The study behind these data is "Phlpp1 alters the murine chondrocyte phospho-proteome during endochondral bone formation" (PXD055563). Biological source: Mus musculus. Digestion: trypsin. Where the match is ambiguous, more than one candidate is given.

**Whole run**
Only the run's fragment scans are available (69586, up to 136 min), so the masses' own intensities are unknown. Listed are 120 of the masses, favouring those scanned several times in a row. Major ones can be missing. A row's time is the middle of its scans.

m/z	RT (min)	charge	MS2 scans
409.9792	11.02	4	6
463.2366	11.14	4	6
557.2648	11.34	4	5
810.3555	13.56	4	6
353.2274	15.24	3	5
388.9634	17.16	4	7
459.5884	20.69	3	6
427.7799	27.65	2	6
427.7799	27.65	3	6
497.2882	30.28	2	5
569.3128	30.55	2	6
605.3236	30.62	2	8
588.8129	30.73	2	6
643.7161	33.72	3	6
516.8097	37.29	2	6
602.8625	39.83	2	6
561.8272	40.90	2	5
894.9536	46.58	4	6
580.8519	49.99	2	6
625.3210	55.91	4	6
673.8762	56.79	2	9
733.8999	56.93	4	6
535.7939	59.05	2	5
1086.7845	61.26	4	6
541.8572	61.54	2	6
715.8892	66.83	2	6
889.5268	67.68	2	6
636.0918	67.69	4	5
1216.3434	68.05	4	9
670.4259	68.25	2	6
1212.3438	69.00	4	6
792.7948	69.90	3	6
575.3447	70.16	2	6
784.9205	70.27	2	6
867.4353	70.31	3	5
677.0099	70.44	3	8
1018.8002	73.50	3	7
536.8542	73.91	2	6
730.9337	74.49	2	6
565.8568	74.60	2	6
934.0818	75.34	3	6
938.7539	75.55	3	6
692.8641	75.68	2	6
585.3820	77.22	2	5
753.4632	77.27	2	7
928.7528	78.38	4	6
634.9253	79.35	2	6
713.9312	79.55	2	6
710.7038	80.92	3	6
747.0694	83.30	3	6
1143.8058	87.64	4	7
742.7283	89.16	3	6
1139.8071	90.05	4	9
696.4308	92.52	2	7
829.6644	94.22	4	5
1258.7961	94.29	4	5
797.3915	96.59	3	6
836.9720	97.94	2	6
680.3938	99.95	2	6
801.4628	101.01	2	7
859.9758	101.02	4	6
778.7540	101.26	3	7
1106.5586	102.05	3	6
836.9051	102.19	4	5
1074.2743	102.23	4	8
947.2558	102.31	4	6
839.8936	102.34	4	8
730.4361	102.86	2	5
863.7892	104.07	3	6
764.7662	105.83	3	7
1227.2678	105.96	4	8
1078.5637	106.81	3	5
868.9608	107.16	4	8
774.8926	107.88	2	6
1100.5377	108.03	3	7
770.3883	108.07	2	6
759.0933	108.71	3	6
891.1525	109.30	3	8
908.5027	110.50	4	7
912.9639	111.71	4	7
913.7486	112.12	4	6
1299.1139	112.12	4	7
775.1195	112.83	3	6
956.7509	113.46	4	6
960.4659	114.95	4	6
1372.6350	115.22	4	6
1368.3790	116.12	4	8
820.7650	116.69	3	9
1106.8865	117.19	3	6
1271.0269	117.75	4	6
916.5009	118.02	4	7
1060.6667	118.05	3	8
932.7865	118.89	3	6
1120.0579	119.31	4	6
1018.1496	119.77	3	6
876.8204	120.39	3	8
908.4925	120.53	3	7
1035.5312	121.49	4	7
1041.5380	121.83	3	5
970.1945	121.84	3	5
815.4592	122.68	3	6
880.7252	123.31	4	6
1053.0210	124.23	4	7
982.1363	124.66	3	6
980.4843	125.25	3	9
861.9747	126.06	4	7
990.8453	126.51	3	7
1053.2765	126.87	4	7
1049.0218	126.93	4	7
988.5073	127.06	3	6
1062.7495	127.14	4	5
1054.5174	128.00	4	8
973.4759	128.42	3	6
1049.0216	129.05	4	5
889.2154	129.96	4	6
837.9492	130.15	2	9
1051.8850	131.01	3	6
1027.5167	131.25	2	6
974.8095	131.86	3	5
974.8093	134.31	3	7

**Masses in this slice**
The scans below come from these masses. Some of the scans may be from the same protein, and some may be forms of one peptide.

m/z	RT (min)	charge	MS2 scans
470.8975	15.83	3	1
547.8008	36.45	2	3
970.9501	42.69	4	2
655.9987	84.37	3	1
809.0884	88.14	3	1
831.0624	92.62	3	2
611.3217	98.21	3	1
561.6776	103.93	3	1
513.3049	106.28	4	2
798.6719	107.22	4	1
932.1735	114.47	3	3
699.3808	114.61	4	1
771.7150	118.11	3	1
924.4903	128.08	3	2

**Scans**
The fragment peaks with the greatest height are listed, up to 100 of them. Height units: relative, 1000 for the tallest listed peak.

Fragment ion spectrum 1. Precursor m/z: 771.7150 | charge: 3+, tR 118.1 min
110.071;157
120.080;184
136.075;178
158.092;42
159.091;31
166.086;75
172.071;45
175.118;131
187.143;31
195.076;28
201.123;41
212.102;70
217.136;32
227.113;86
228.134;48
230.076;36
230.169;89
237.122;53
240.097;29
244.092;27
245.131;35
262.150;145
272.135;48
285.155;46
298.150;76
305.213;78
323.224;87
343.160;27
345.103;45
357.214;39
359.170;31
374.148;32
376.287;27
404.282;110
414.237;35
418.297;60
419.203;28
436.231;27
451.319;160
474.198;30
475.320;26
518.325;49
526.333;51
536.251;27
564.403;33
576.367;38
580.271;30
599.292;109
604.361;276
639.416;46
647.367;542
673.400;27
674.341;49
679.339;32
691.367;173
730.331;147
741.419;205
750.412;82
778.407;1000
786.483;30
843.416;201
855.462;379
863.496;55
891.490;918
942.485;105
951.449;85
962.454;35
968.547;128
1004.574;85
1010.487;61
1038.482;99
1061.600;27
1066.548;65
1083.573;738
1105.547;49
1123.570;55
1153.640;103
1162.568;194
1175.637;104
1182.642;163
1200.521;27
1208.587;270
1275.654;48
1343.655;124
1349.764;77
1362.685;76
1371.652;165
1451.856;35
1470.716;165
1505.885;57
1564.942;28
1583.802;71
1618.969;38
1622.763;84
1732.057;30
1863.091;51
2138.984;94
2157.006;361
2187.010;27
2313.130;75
Proposed peptide: (+304.21)-RDDMESLGYVLMYFNR
Reliability: 99%
Protein: Casein kinase I isoform alpha (Csnk1a1, Q8BK63)
Peaks accounted for: 120.080 -> imm(F) | 136.075 -> imm(Y) | 158.092 -> y(1)-NH3 | 175.118 -> y(1) | 272.135 -> y(2)-NH3 | 305.213 -> intact tag | 419.203 -> y(3)-NH3 | 436.231 -> y(3) | 599.292 -> y(4) | 674.341 -> b(3)-NH3 | 691.367 -> b(3) | 730.331 -> y(5) | 843.416 -> y(6) | 942.485 -> y(7) | 951.449 -> b(5) | 1010.487 -> a(6) | 1038.482 -> b(6) | 1105.547 -> y(8) | 1162.568 -> y(9) | 1208.587 -> b(8) | 1275.654 -> y(10) | 1343.655 -> a(9) | 1362.685 -> y(11) | 1371.652 -> b(9) | 1470.716 -> b(10) | 1583.802 -> b(11) | 1622.763 -> y(13) | 2313.130 -> prec

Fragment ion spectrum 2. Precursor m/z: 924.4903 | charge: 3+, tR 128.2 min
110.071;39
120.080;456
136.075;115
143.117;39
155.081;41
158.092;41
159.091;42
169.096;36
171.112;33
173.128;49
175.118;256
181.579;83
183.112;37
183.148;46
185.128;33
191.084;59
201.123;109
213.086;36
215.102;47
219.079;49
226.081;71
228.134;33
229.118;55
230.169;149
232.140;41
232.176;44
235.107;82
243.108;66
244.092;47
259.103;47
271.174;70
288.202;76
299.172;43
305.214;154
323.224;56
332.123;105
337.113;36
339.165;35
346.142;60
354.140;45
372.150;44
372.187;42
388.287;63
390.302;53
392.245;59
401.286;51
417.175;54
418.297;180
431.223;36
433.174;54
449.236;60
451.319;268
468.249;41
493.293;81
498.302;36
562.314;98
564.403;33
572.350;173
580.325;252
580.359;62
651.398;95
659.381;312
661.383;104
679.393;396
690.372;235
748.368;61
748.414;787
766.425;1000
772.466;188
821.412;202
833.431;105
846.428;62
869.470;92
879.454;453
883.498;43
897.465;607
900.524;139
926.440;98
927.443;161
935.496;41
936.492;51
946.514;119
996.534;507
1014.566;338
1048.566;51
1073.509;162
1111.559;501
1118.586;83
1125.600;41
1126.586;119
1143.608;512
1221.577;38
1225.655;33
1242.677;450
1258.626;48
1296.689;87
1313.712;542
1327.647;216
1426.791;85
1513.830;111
Proposed peptide: (+304.21)-STSVSMVDFSIAVENQLSGNLLR
Reliability: 99%
Protein: FERM, ARHGEF and pleckstrin domain-containing protein 1 (Farp1, F8VPU2)
Peaks accounted for: 120.080 -> imm(F) | 143.117 -> int AV-CO | 158.092 -> y(1)-NH3 | 171.112 -> int AV | 173.128 -> int SI-CO | 175.118 -> y(1) | 183.112 -> int SI-H2O | 185.128 -> int IA | 191.084 -> int SM-CO | 201.123 -> int SI | 215.102 -> int VD | 219.079 -> int SM | 226.081 -> int EN-H2O | 228.134 -> int NL | 229.118 -> int VE | 235.107 -> int FS | 243.108 -> int NQ | 244.092 -> int EN | 259.103 -> int SGN | 271.174 -> y(2)-NH3 | 288.202 -> y(2) | 305.214 -> intact tag | 346.142 -> int MVD | 354.140 -> int ENQ-H2O | 372.150 -> int ENQ | 372.187 -> int LSGN | 392.245 -> b(1) | 401.286 -> y(3) | 433.174 -> int SMVD | 493.293 -> b(2) | 498.302 -> y(4)-NH3 | 562.314 -> b(3)-H2O | 572.350 -> y(5) | 580.325 -> b(3) | 651.398 -> a(4) | 659.381 -> y(6) | 661.383 -> b(4)-H2O | 679.393 -> b(4) | 748.414 -> b(5)-H2O | 766.425 -> b(5) | 772.466 -> y(7) | 869.470 -> a(6) | 879.454 -> b(6)-H2O | 883.498 -> y(8)-NH3 | 897.465 -> b(6) | 900.524 -> y(8) | 996.534 -> b(7) | 1014.566 -> y(9) | 1111.559 -> b(8) | 1125.600 -> y(10)-H2O | 1126.586 -> y(10)-NH3 | 1143.608 -> y(10) | 1225.655 -> y(11)-NH3 | 1242.677 -> y(11) | 1258.626 -> b(9) | 1296.689 -> y(12)-NH3 | 1313.712 -> y(12) | 1327.647 -> b(10)-H2O | 1426.791 -> y(13) | 1513.830 -> y(14)

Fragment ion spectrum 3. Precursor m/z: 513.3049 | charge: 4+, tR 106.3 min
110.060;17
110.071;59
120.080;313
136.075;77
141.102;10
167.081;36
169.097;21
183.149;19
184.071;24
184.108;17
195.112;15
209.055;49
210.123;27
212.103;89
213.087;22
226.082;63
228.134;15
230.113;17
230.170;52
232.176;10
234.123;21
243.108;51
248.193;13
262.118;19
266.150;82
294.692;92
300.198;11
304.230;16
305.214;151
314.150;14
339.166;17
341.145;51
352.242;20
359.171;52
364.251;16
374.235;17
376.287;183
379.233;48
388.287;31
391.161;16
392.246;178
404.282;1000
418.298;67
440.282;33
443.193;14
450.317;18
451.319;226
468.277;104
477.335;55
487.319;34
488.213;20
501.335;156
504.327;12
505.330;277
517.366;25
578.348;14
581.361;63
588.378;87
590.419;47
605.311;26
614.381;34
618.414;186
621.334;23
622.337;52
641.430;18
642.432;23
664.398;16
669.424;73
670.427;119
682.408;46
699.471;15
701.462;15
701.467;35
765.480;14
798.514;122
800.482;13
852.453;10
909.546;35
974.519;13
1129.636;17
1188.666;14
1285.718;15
Proposed peptide: (+304.21)-SLIFPNFEPLHK(+304.21)
Reliability: 99%
Protein: FERM, ARHGEF and pleckstrin domain-containing protein 1 (Farp1, F8VPU2)
Peaks accounted for: 110.071 -> imm(H) | 120.080 -> imm(F) | 294.692 -> y(2)²⁺ | 305.214 -> intact tag | 359.171 -> int FPN | 364.251 -> a(1) | 391.161 -> int NFE | 392.246 -> b(1) | 451.319 -> y(1) | 477.335 -> a(2) | 487.319 -> b(2)-H2O | 488.213 -> int PNFE | 505.330 -> b(2) | 588.378 -> y(2) | 590.419 -> a(3) | 618.414 -> b(3) | 701.462 -> y(3) | 765.480 -> b(4) | 798.514 -> y(4) | 909.546 -> y(5)-H2O | 1188.666 -> y(7) | 1285.718 -> y(8)

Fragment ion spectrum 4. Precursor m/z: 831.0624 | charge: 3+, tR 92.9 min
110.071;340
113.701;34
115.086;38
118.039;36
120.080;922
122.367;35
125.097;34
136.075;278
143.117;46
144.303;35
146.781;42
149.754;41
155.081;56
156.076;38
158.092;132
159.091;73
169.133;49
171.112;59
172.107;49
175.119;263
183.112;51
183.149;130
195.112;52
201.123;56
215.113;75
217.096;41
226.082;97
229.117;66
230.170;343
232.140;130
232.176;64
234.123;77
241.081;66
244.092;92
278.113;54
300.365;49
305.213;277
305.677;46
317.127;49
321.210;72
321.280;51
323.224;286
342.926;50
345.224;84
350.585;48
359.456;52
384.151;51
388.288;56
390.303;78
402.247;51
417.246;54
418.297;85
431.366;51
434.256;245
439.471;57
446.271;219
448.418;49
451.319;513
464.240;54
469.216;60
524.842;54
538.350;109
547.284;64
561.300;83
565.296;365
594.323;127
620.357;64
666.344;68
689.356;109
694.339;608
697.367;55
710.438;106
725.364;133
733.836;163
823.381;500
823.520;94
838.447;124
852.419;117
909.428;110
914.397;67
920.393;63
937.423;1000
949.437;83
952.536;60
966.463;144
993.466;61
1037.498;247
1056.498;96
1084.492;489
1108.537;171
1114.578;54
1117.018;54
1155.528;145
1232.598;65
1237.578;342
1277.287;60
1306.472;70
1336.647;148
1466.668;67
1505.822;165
Proposed peptide: none found

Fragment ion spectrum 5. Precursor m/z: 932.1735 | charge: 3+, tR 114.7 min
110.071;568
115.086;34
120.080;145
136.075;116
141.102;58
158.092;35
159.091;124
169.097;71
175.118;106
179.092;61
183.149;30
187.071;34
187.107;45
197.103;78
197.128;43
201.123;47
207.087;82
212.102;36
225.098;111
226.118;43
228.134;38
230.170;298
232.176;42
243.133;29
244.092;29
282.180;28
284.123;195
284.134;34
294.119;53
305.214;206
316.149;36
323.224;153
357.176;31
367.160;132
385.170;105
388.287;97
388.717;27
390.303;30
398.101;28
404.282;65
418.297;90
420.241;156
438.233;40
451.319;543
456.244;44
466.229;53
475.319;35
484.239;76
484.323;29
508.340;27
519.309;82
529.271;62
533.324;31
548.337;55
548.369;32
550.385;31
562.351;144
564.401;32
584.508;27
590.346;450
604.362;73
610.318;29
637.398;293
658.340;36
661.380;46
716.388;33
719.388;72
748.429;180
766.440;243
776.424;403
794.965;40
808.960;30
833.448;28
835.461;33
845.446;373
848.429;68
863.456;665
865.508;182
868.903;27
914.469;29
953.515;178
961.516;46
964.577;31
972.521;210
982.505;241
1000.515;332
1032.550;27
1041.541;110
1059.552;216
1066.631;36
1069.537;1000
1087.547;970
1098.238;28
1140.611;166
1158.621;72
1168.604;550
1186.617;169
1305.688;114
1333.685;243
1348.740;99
Proposed peptide: (+304.21)-DGLWSHSVFLPADTVVEWK(+304.21)
Reliability: 99%
Protein: Starch-binding domain-containing protein 1 (Stbd1, Q8C7E7)
Peaks accounted for: 110.071 -> imm(H) | 120.080 -> imm(F) | 141.102 -> int PA-CO | 159.091 -> imm(W) | 169.097 -> int PA | 187.071 -> int AD | 187.107 -> int SV | 197.103 -> int SH-CO | 201.123 -> int TV | 207.087 -> int SH-H2O | 225.098 -> int SH | 282.180 -> int LPA | 284.123 -> int PAD | 305.214 -> intact tag | 316.149 -> int DTV | 385.170 -> int PADT | 420.241 -> b(1) | 451.319 -> y(1) | 484.239 -> int PADTV | 562.351 -> a(3) | 590.346 -> b(3) | 637.398 -> y(2) | 658.340 -> b(9)-H2O²⁺ | 748.429 -> y(3)-H2O | 766.440 -> y(3) | 776.424 -> b(4) | 835.461 -> a(5) | 845.446 -> b(5)-H2O | 863.456 -> b(5) | 865.508 -> y(4) | 964.577 -> y(5) | 972.521 -> a(6) | 982.505 -> b(6)-H2O | 1000.515 -> b(6) | 1059.552 -> a(7) | 1069.537 -> b(7)-H2O | 1087.547 -> b(7) | 1158.621 -> a(8) | 1168.604 -> b(8)-H2O | 1186.617 -> b(8) | 1305.688 -> a(9) | 1333.685 -> b(9) | 1348.740 -> y(9)

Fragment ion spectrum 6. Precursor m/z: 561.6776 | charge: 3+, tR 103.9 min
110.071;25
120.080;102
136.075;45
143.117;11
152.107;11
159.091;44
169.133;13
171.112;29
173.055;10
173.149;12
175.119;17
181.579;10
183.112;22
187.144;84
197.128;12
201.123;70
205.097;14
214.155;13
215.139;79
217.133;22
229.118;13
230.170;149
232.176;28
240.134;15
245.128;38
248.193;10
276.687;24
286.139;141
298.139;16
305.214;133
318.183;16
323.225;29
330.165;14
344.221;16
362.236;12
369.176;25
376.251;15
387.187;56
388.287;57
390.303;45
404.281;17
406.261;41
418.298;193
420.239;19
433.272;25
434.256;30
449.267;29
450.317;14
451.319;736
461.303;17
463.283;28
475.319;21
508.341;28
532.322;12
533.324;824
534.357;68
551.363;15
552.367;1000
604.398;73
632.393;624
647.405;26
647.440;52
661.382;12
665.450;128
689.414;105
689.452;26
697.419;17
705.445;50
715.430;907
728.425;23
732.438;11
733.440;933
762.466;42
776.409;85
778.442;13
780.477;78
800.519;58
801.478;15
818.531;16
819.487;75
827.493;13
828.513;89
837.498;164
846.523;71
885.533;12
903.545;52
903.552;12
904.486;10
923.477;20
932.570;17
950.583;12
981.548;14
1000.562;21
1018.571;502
Proposed peptide: (+304.21)-LDVTLGDLTK(+304.21)
Reliability: 99%
Protein: Phosphatidylinositol 3,4,5-trisphosphate 5-phosphatase 2 (Inppl1, Q6P549)
Peaks accounted for: 143.117 -> int LG-CO | 171.112 -> int LG | 173.055 -> int GD | 183.112 -> int VT-H2O | 187.144 -> int TL-CO | 197.128 -> int TL-H2O | 201.123 -> int VT | 215.139 -> int TL | 229.118 -> int DL | 276.687 -> y(2)²⁺ | 286.139 -> int LGD | 305.214 -> intact tag | 330.165 -> int DLT | 387.187 -> int TLGD | 390.303 -> a(1) | 418.298 -> b(1) | 451.319 -> y(1) | 533.324 -> b(2) | 534.357 -> y(2)-H2O | 552.367 -> y(2) | 604.398 -> a(3) | 632.393 -> b(3) | 647.440 -> y(3)-H2O | 665.450 -> y(3) | 705.445 -> a(4) | 715.430 -> b(4)-H2O | 733.440 -> b(4) | 762.466 -> y(4)-H2O | 780.477 -> y(4) | 818.531 -> a(5) | 819.487 -> y(5)-H2O | 828.513 -> b(5)-H2O | 837.498 -> y(5) | 846.523 -> b(5) | 885.533 -> b(6)-H2O | 903.545 -> b(6) | 932.570 -> y(6)-H2O | 950.583 -> y(6) | 1000.562 -> b(7)-H2O | 1018.571 -> b(7)

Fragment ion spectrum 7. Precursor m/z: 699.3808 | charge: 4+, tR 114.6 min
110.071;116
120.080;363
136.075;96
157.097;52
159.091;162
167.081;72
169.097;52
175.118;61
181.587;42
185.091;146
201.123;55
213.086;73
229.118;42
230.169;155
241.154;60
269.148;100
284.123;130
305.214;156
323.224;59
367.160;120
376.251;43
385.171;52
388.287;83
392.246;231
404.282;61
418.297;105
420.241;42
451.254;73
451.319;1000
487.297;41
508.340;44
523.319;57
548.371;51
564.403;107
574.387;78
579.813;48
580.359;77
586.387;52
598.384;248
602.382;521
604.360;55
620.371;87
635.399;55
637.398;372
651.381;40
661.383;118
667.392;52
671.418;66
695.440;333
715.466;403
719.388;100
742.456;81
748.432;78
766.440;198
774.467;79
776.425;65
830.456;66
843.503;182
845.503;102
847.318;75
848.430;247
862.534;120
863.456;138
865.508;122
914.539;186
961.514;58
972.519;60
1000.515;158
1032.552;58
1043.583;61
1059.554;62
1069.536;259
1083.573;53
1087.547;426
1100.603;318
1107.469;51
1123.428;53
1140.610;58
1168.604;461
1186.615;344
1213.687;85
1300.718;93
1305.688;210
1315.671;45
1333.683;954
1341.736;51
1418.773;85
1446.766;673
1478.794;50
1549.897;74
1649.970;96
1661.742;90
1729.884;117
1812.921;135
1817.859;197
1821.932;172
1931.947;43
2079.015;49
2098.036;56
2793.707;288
The same neutral mass as scan 5, at another charge and at about the same time. The peaks in common include scan 5's b(6), b(7), b(8), b(9), y(1), y(2), y(3) and y(4).
Proposed peptide: (+304.21)-DGLWSHSVFLPADTVVEWK(+304.21)
Reliability: 99%
Protein: Starch-binding domain-containing protein 1 (Stbd1, Q8C7E7)
Peaks accounted for: 110.071 -> imm(H) | 120.080 -> imm(F) | 159.091 -> imm(W) | 169.097 -> int PA | 201.123 -> int TV | 229.118 -> int VE | 284.123 -> int PAD | 305.214 -> intact tag | 385.171 -> int PADT | 392.246 -> a(1) | 420.241 -> b(1) | 451.319 -> y(1) | 620.371 -> y(2)-NH3 | 637.398 -> y(2) | 748.432 -> y(3)-H2O | 766.440 -> y(3) | 776.425 -> b(4) | 863.456 -> b(5) | 865.508 -> y(4) | 972.519 -> a(6) | 1000.515 -> b(6) | 1059.554 -> a(7) | 1069.536 -> b(7)-H2O | 1087.547 -> b(7) | 1168.604 -> b(8)-H2O | 1186.615 -> b(8) | 1305.688 -> a(9) | 1315.671 -> b(9)-H2O | 1333.683 -> b(9) | 1418.773 -> a(10) | 1446.766 -> b(10) | 1729.884 -> b(13) | 1812.921 -> b(14)-H2O

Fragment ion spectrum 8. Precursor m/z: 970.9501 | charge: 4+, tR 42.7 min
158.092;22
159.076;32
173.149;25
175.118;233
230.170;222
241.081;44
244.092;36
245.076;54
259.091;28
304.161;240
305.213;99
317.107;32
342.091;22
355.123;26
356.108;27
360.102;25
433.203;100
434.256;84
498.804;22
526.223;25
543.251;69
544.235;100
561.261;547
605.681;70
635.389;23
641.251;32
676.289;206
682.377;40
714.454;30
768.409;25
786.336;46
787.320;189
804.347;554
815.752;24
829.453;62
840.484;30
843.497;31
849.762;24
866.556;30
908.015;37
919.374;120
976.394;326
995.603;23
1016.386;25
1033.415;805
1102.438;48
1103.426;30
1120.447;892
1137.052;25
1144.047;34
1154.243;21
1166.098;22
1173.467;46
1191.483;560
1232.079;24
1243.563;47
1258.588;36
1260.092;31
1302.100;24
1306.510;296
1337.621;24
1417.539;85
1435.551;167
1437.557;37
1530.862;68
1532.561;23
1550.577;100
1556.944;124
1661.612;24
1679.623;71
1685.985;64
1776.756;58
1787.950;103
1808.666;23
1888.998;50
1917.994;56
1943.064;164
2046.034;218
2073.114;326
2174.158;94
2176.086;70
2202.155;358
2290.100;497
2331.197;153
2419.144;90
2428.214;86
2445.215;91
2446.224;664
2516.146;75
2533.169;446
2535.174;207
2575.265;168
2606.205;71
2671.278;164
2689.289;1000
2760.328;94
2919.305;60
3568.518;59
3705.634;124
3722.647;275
Proposed peptide: (+304.21)-EK(+304.21)EK(+304.21)EEEEEEEDEDASGGDQDQEER
Reliability: 99%
Protein: Double-strand-break repair protein rad21 homolog (Rad21, Q61550)
Peaks accounted for: 158.092 -> y(1)-NH3 | 159.076 -> int AS | 175.118 -> y(1) | 241.081 -> int EE-H2O | 244.092 -> int DQ | 245.076 -> int ED | 259.091 -> int EE | 304.161 -> y(2) | 305.213 -> intact tag | 317.107 -> int SGGD | 342.091 -> int DED-H2O | 360.102 -> int DED | 433.203 -> y(3) | 434.256 -> b(1) | 543.251 -> y(4)-H2O | 544.235 -> y(4)-NH3 | 561.261 -> y(4) | 605.681 -> b(7)³⁺ | 676.289 -> y(5) | 714.454 -> b(4)²⁺ | 786.336 -> y(6)-H2O | 787.320 -> y(6)-NH3 | 804.347 -> y(6) | 843.497 -> b(6)²⁺ | 866.556 -> b(2) | 908.015 -> b(7)²⁺ | 919.374 -> y(7) | 976.394 -> y(8) | 995.603 -> b(3) | 1016.386 -> y(9)-NH3 | 1033.415 -> y(9) | 1102.438 -> y(10)-H2O | 1103.426 -> y(10)-NH3 | 1120.447 -> y(10) | 1166.098 -> b(11)²⁺ | 1173.467 -> y(11)-H2O | 1191.483 -> y(11) | 1306.510 -> y(12) | 1417.539 -> y(13)-H2O | 1435.551 -> y(13) | 1532.561 -> y(14)-H2O | 1550.577 -> y(14) | 1556.944 -> b(5) | 1661.612 -> y(15)-H2O | 1679.623 -> y(15) | 1685.985 -> b(6) | 1808.666 -> y(16) | 2073.114 -> b(9) | 2174.158 -> a(10) | 2202.155 -> b(10) | 2331.197 -> b(11) | 2428.214 -> b(12)-H2O | 2446.224 -> b(12) | 2575.265 -> b(13)

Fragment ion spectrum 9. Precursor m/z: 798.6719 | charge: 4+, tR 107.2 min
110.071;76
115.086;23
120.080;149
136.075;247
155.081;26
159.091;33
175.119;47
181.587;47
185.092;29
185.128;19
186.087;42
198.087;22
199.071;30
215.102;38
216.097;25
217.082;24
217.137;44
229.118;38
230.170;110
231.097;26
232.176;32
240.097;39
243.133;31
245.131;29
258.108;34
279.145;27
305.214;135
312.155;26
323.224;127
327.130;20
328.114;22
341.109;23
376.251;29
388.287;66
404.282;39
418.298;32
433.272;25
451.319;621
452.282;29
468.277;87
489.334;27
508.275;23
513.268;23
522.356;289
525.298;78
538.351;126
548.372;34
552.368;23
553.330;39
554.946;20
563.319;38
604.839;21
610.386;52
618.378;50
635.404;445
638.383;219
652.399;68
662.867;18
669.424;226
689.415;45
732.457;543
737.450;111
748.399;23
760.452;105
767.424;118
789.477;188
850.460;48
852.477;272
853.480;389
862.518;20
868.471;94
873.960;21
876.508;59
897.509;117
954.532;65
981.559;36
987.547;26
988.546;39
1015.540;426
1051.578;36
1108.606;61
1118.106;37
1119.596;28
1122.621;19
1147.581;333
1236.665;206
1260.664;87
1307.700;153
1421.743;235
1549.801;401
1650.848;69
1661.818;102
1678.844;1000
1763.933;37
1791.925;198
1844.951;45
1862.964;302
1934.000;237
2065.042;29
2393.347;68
Proposed peptide: (+304.21)-ALEAAHGPGQANQEIAAMIDTEFAK(+304.21)
Reliability: 99%
Protein: TGF-beta-activated kinase 1 and MAP3K7-binding protein 1 (Tab1, Q8CF89)
Peaks accounted for: 110.071 -> imm(H) | 120.080 -> imm(F) | 155.081 -> int GP | 185.128 -> int IA | 186.087 -> int GQ | 199.071 -> int DT-H2O | 217.082 -> int DT | 217.137 -> int MI-CO | 229.118 -> int ID | 231.097 -> int TE | 240.097 -> int QE-H2O | 243.133 -> int LE | 245.131 -> int MI | 258.108 -> int QE | 305.214 -> intact tag | 376.251 -> b(1) | 451.319 -> y(1) | 489.334 -> b(2) | 522.356 -> y(2) | 618.378 -> b(3) | 652.399 -> y(3)-NH3 | 669.424 -> y(3) | 689.415 -> b(4) | 732.457 -> a(5) | 760.452 -> b(5) | 897.509 -> b(6) | 954.532 -> b(7) | 1051.578 -> b(8) | 1108.606 -> b(9) | 1236.665 -> b(10) | 1307.700 -> b(11) | 1421.743 -> b(12) | 1549.801 -> b(13) | 1650.848 -> a(14) | 1661.818 -> b(14)-NH3 | 1678.844 -> b(14) | 1763.933 -> a(15) | 1791.925 -> b(15) | 1844.951 -> b(16)-H2O | 1862.964 -> b(16) | 1934.000 -> b(17) | 2065.042 -> b(18)

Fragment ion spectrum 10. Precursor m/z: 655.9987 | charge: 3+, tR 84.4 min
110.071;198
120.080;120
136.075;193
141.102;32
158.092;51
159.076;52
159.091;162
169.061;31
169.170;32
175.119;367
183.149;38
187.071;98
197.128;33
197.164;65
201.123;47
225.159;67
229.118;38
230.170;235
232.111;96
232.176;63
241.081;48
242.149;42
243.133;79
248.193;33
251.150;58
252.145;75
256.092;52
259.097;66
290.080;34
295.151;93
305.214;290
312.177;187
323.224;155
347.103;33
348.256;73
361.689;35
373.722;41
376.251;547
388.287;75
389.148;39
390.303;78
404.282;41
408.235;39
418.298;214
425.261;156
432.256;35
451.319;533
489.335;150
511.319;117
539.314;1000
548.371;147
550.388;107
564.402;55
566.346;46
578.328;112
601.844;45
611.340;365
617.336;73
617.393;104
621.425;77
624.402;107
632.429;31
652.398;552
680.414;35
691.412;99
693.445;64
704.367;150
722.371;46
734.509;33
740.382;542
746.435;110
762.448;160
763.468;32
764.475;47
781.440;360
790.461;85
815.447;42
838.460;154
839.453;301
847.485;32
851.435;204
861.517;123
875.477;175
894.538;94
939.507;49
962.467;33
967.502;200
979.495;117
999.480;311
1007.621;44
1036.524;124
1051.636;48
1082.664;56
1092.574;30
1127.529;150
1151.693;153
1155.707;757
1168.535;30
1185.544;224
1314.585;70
Proposed peptide: (+304.21)-AYLEGEC(+57.02)VEWLHR
Reliability: 99%
Protein: H-2 class I histocompatibility antigen, D-B alpha chain (H2-D1, P01899) (or a close relative)
Peaks accounted for: 110.071 -> imm(H) | 136.075 -> imm(Y) | 158.092 -> y(1)-NH3 | 159.076 -> int EG-CO | 159.091 -> imm(W) | 169.061 -> int EG-H2O | 175.119 -> y(1) | 187.071 -> int EG | 201.123 -> int VE-CO | 229.118 -> int VE | 243.133 -> int LE | 251.150 -> int LH | 290.080 -> int EC(+57.02) | 295.151 -> y(2)-NH3 | 305.214 -> intact tag | 312.177 -> y(2) | 347.103 -> int GEC(+57.02) | 348.256 -> a(1) | 361.689 -> y(5)-H2O²⁺ | 376.251 -> b(1) | 389.148 -> int EC(+57.02)V | 408.235 -> y(3)-NH3 | 425.261 -> y(3) | 511.319 -> a(2) | 539.314 -> b(2) | 611.340 -> y(4) | 624.402 -> a(3) | 652.398 -> b(3) | 722.371 -> y(5)-H2O | 740.382 -> y(5) | 781.440 -> b(4) | 838.460 -> b(5) | 839.453 -> y(6) | 939.507 -> a(6) | 967.502 -> b(6) | 999.480 -> y(7) | 1127.529 -> b(7) | 1185.544 -> y(9) | 1314.585 -> y(10)

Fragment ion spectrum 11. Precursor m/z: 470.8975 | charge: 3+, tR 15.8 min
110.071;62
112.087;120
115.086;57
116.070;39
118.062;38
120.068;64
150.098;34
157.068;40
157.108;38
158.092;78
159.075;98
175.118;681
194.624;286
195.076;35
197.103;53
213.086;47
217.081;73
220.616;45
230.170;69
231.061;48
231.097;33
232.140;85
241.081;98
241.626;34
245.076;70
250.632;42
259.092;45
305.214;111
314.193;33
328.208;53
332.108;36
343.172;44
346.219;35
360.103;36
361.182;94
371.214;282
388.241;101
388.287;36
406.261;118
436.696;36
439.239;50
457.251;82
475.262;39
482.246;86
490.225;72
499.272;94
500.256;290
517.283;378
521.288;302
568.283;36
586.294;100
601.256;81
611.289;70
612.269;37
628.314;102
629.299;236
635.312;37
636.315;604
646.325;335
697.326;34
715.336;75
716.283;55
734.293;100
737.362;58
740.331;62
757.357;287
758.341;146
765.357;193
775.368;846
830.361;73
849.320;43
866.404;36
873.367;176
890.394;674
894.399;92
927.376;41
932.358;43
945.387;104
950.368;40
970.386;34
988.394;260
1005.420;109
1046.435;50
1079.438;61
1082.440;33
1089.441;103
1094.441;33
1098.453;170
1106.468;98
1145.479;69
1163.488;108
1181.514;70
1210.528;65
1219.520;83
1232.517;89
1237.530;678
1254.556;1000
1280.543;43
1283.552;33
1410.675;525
Proposed peptide: (+304.21)-TDDEEEGRR
Reliability: 99%
Protein: FERM, ARHGEF and pleckstrin domain-containing protein 1 (Farp1, F8VPU2)
Peaks accounted for: 112.087 -> imm(R-NH3) | 157.108 -> y(1)-H2O | 158.092 -> y(1)-NH3 | 175.118 -> y(1) | 194.624 -> y(3)²⁺ | 217.081 -> int DE-CO | 231.061 -> int DD | 231.097 -> int EE-CO | 241.081 -> int EE-H2O | 245.076 -> int DE | 250.632 -> y(4)-NH3²⁺ | 259.092 -> int EE | 305.214 -> intact tag | 314.193 -> y(2)-NH3 | 343.172 -> int EGR | 360.103 -> int DDE | 371.214 -> y(3)-NH3 | 388.241 -> y(3) | 406.261 -> b(1) | 436.696 -> y(7)-H2O²⁺ | 499.272 -> y(4)-H2O | 500.256 -> y(4)-NH3 | 517.283 -> y(4) | 521.288 -> b(2) | 628.314 -> y(5)-H2O | 629.299 -> y(5)-NH3 | 636.315 -> b(3) | 646.325 -> y(5) | 737.362 -> a(4) | 757.357 -> y(6)-H2O | 758.341 -> y(6)-NH3 | 765.357 -> b(4) | 775.368 -> y(6) | 866.404 -> a(5) | 873.367 -> y(7)-NH3 | 890.394 -> y(7) | 894.399 -> b(5) | 988.394 -> y(8)-NH3 | 1005.420 -> y(8) | 1410.675 -> prec

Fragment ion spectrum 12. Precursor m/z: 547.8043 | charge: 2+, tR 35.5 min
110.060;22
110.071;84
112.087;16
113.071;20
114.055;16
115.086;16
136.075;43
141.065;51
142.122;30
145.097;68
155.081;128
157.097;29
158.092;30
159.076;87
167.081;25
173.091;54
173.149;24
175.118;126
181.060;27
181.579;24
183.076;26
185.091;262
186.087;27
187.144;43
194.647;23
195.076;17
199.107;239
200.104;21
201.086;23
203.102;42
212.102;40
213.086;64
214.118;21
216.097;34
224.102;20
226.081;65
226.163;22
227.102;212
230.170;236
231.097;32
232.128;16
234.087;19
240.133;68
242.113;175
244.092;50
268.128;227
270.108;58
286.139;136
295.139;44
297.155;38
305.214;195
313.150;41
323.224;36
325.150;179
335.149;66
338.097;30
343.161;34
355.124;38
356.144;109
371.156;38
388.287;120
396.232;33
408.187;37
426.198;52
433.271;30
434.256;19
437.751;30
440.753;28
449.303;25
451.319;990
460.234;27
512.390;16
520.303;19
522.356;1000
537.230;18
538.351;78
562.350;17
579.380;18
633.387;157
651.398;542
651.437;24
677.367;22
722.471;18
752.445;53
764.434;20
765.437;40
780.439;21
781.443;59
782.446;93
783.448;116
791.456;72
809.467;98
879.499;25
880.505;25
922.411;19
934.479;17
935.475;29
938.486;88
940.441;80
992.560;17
Proposed peptide: (+42.01)-AATGTEAK(+304.21)
Reliability: 99%
Protein: Uridine phosphorylase 1 (Upp1, P52624)
Peaks accounted for: 114.055 -> b(1) | 141.065 -> int TG-H2O | 145.097 -> int AT-CO | 155.081 -> int AT-H2O | 157.097 -> a(2) | 159.076 -> int TG | 167.081 -> b(2)-H2O | 173.091 -> int AT | 183.076 -> int EA-H2O | 185.091 -> b(2) | 201.086 -> int EA | 203.102 -> int TE-CO | 213.086 -> int TE-H2O | 231.097 -> int TE | 268.128 -> b(3)-H2O | 286.139 -> b(3) | 305.214 -> intact tag | 325.150 -> b(4)-H2O | 343.161 -> b(4) | 396.232 -> y(5)-H2O²⁺ | 426.198 -> b(5)-H2O | 451.319 -> y(1) | 522.356 -> y(2) | 633.387 -> y(3)-H2O | 651.398 -> y(3) | 752.445 -> y(4) | 791.456 -> y(5)-H2O | 809.467 -> y(5)

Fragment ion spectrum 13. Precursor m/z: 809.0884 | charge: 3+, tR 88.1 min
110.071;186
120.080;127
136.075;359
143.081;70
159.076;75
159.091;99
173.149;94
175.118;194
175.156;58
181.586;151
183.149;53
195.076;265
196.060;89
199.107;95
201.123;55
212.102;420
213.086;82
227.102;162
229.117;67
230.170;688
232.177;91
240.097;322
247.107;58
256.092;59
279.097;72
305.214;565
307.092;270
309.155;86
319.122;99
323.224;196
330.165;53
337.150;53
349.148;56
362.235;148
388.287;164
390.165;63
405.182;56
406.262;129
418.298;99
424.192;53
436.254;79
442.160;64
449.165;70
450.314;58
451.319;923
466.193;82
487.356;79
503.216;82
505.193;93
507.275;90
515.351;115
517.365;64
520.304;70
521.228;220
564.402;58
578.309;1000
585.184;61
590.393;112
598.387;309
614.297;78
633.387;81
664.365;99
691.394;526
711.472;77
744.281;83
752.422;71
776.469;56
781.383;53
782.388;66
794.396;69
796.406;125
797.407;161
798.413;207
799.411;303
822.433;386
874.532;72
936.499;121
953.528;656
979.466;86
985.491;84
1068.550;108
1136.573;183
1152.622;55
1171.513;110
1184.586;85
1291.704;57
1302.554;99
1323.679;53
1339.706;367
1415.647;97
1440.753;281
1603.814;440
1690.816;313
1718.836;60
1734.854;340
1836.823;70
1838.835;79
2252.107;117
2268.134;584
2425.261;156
Proposed peptide: (+304.21)-GTDIMYTGTLDC(+57.02)WRK(+304.21)
Reliability: 99%
Protein: ADP/ATP translocase 2 (Slc25a5, P51881)
Peaks accounted for: 136.075 -> imm(Y) | 159.091 -> imm(W) | 305.214 -> intact tag | 330.165 -> int TDI | 362.235 -> b(1) | 451.319 -> y(1) | 503.216 -> int C(+57.02)WR | 578.309 -> b(3) | 590.393 -> y(2)-NH3 | 691.394 -> b(4) | 776.469 -> y(3)-NH3 | 822.433 -> b(5) | 936.499 -> y(4)-NH3 | 953.528 -> y(4) | 985.491 -> b(6) | 1068.550 -> y(5) | 1339.706 -> y(8) | 1440.753 -> y(9) | 1603.814 -> y(10) | 1734.854 -> y(11)

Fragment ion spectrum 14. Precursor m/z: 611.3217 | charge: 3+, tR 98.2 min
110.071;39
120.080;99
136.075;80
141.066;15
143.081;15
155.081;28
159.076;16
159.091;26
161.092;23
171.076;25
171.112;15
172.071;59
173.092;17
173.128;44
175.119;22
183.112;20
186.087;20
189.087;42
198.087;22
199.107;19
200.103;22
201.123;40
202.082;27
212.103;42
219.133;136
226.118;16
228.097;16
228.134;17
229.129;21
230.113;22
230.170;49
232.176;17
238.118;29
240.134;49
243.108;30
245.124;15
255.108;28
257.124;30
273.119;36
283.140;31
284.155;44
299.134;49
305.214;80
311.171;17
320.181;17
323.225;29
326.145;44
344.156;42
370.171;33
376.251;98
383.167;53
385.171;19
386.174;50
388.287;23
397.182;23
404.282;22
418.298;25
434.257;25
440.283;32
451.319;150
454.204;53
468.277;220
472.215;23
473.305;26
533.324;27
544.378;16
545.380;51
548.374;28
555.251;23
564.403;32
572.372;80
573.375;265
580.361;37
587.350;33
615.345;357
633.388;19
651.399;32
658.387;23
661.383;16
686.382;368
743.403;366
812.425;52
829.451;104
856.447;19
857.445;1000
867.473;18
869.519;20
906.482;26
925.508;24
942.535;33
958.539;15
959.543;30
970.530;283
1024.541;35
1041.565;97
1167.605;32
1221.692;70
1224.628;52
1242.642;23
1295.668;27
Proposed peptide: (+304.21)-YFAGNLASGGAAGATSL
Reliability: 99%
Protein: ADP/ATP translocase 2 (Slc25a5, P51881) (or a close relative)
Peaks accounted for: 120.080 -> imm(F) | 136.075 -> imm(Y) | 141.066 -> int AS-H2O | 143.081 -> int AA | 155.081 -> int AT-H2O | 159.076 -> int AS | 161.092 -> int TS-CO | 171.076 -> int TS-H2O | 172.071 -> int GN | 173.092 -> int AT | 186.087 -> int GGA | 189.087 -> int TS | 200.103 -> int GAA | 201.123 -> y(2)-H2O | 202.082 -> int SGG | 212.103 -> int GAT-H2O | 219.133 -> y(2) | 228.134 -> int NL | 230.113 -> int GAT | 243.108 -> int AGN | 257.124 -> int GGAA | 273.119 -> int ASGG | 305.214 -> intact tag | 320.181 -> y(3) | 440.283 -> a(1) | 468.277 -> b(1) | 587.350 -> a(2) | 615.345 -> b(2) | 658.387 -> a(3) | 686.382 -> b(3) | 743.403 -> b(4) | 829.451 -> a(5) | 857.445 -> b(5) | 942.535 -> a(6) | 970.530 -> b(6) | 1024.541 -> b(7)-NH3 | 1041.565 -> b(7) | 1167.605 -> b(9)-H2O | 1224.628 -> b(10)-H2O | 1242.642 -> b(10) | 1295.668 -> b(11)-H2O

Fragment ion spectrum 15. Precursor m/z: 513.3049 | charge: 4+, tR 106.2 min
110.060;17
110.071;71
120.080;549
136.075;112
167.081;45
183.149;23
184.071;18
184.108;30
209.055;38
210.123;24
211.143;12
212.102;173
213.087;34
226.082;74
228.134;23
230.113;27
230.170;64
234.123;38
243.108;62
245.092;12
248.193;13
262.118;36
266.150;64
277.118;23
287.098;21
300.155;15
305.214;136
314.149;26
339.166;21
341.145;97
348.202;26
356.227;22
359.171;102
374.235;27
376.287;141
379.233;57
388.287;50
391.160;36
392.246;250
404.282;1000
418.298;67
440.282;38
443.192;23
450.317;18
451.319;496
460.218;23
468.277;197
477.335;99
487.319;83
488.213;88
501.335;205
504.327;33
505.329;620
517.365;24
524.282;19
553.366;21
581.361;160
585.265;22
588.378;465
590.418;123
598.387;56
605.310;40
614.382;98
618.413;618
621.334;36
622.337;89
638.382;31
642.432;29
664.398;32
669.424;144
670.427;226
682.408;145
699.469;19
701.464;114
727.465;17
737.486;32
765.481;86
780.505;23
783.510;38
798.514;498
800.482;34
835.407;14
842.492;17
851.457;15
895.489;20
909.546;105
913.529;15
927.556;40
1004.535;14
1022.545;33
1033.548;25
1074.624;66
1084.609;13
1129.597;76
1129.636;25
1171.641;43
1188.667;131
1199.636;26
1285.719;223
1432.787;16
Same precursor as scan 3 and at about the same time. The peaks in common include that scan's b(3), b(4), y(1), y(2), y(3), y(4), y(7) and y(8).
Proposed peptide: (+304.21)-SLIFPNFEPLHK(+304.21)
Reliability: 99%
Protein: FERM, ARHGEF and pleckstrin domain-containing protein 1 (Farp1, F8VPU2)
Peaks accounted for: 110.071 -> imm(H) | 120.080 -> imm(F) | 183.149 -> int PL-CO | 184.108 -> int PN-CO | 211.143 -> int PL | 212.102 -> int PN | 234.123 -> int NF-CO | 262.118 -> int NF | 277.118 -> int FE | 305.214 -> intact tag | 348.202 -> int PLH | 359.171 -> int FPN | 391.160 -> int NFE | 392.246 -> b(1) | 451.319 -> y(1) | 477.335 -> a(2) | 487.319 -> b(2)-H2O | 488.213 -> int PNFE | 505.329 -> b(2) | 585.265 -> int PNFEP | 588.378 -> y(2) | 590.418 -> a(3) | 618.413 -> b(3) | 701.464 -> y(3) | 737.486 -> a(4) | 765.481 -> b(4) | 780.505 -> y(4)-H2O | 798.514 -> y(4) | 909.546 -> y(5)-H2O | 927.556 -> y(5) | 1074.624 -> y(6) | 1171.641 -> y(7)-NH3 | 1188.667 -> y(7) | 1285.719 -> y(8) | 1432.787 -> y(9)

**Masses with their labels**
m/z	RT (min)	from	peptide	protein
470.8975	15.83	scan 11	(+304.21)-TDDEEEGRR	Farp1
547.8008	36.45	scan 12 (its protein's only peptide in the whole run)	(+42.01)-AATGTEAK(+304.21)	Upp1 (rests on one peptide)
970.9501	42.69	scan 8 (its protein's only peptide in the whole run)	(+304.21)-EK(+304.21)EK(+304.21)EEEEEEEDEDASGGDQDQEER	Rad21 (rests on one peptide)
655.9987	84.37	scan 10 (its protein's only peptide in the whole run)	(+304.21)-AYLEGEC(+57.02)VEWLHR	H2-D1 (or a close relative) (rests on one peptide)
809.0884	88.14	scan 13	(+304.21)-GTDIMYTGTLDC(+57.02)WRK(+304.21)	Slc25a5
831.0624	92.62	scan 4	unassigned	-
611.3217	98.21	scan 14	(+304.21)-YFAGNLASGGAAGATSL	Slc25a5 (or a close relative)
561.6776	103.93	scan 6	(+304.21)-LDVTLGDLTK(+304.21)	Inppl1
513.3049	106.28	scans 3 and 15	(+304.21)-SLIFPNFEPLHK(+304.21)	Farp1
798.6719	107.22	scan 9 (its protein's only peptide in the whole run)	(+304.21)-ALEAAHGPGQANQEIAAMIDTEFAK(+304.21)	Tab1 (rests on one peptide)
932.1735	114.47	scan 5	(+304.21)-DGLWSHSVFLPADTVVEWK(+304.21)	Stbd1
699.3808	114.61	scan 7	(+304.21)-DGLWSHSVFLPADTVVEWK(+304.21)	Stbd1
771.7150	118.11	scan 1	(+304.21)-RDDMESLGYVLMYFNR	Csnk1a1
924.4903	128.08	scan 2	(+304.21)-STSVSMVDFSIAVENQLSGNLLR	Farp1

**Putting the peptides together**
- Scans 2, 3, 11 and 15: 3 peptides of FERM, ARHGEF and pleckstrin domain-containing protein 1 (Farp1, F8VPU2). These scans cover residues 527-535, 584-595 and 922-944 of its 1048 residues.
- Scans 13 and 14: 2 peptides of ADP/ATP translocase 2 (Slc25a5, P51881). These scans cover residues 112-128 and 246-260 of its 298 residues. 1 of the peptides could also come from a close relative.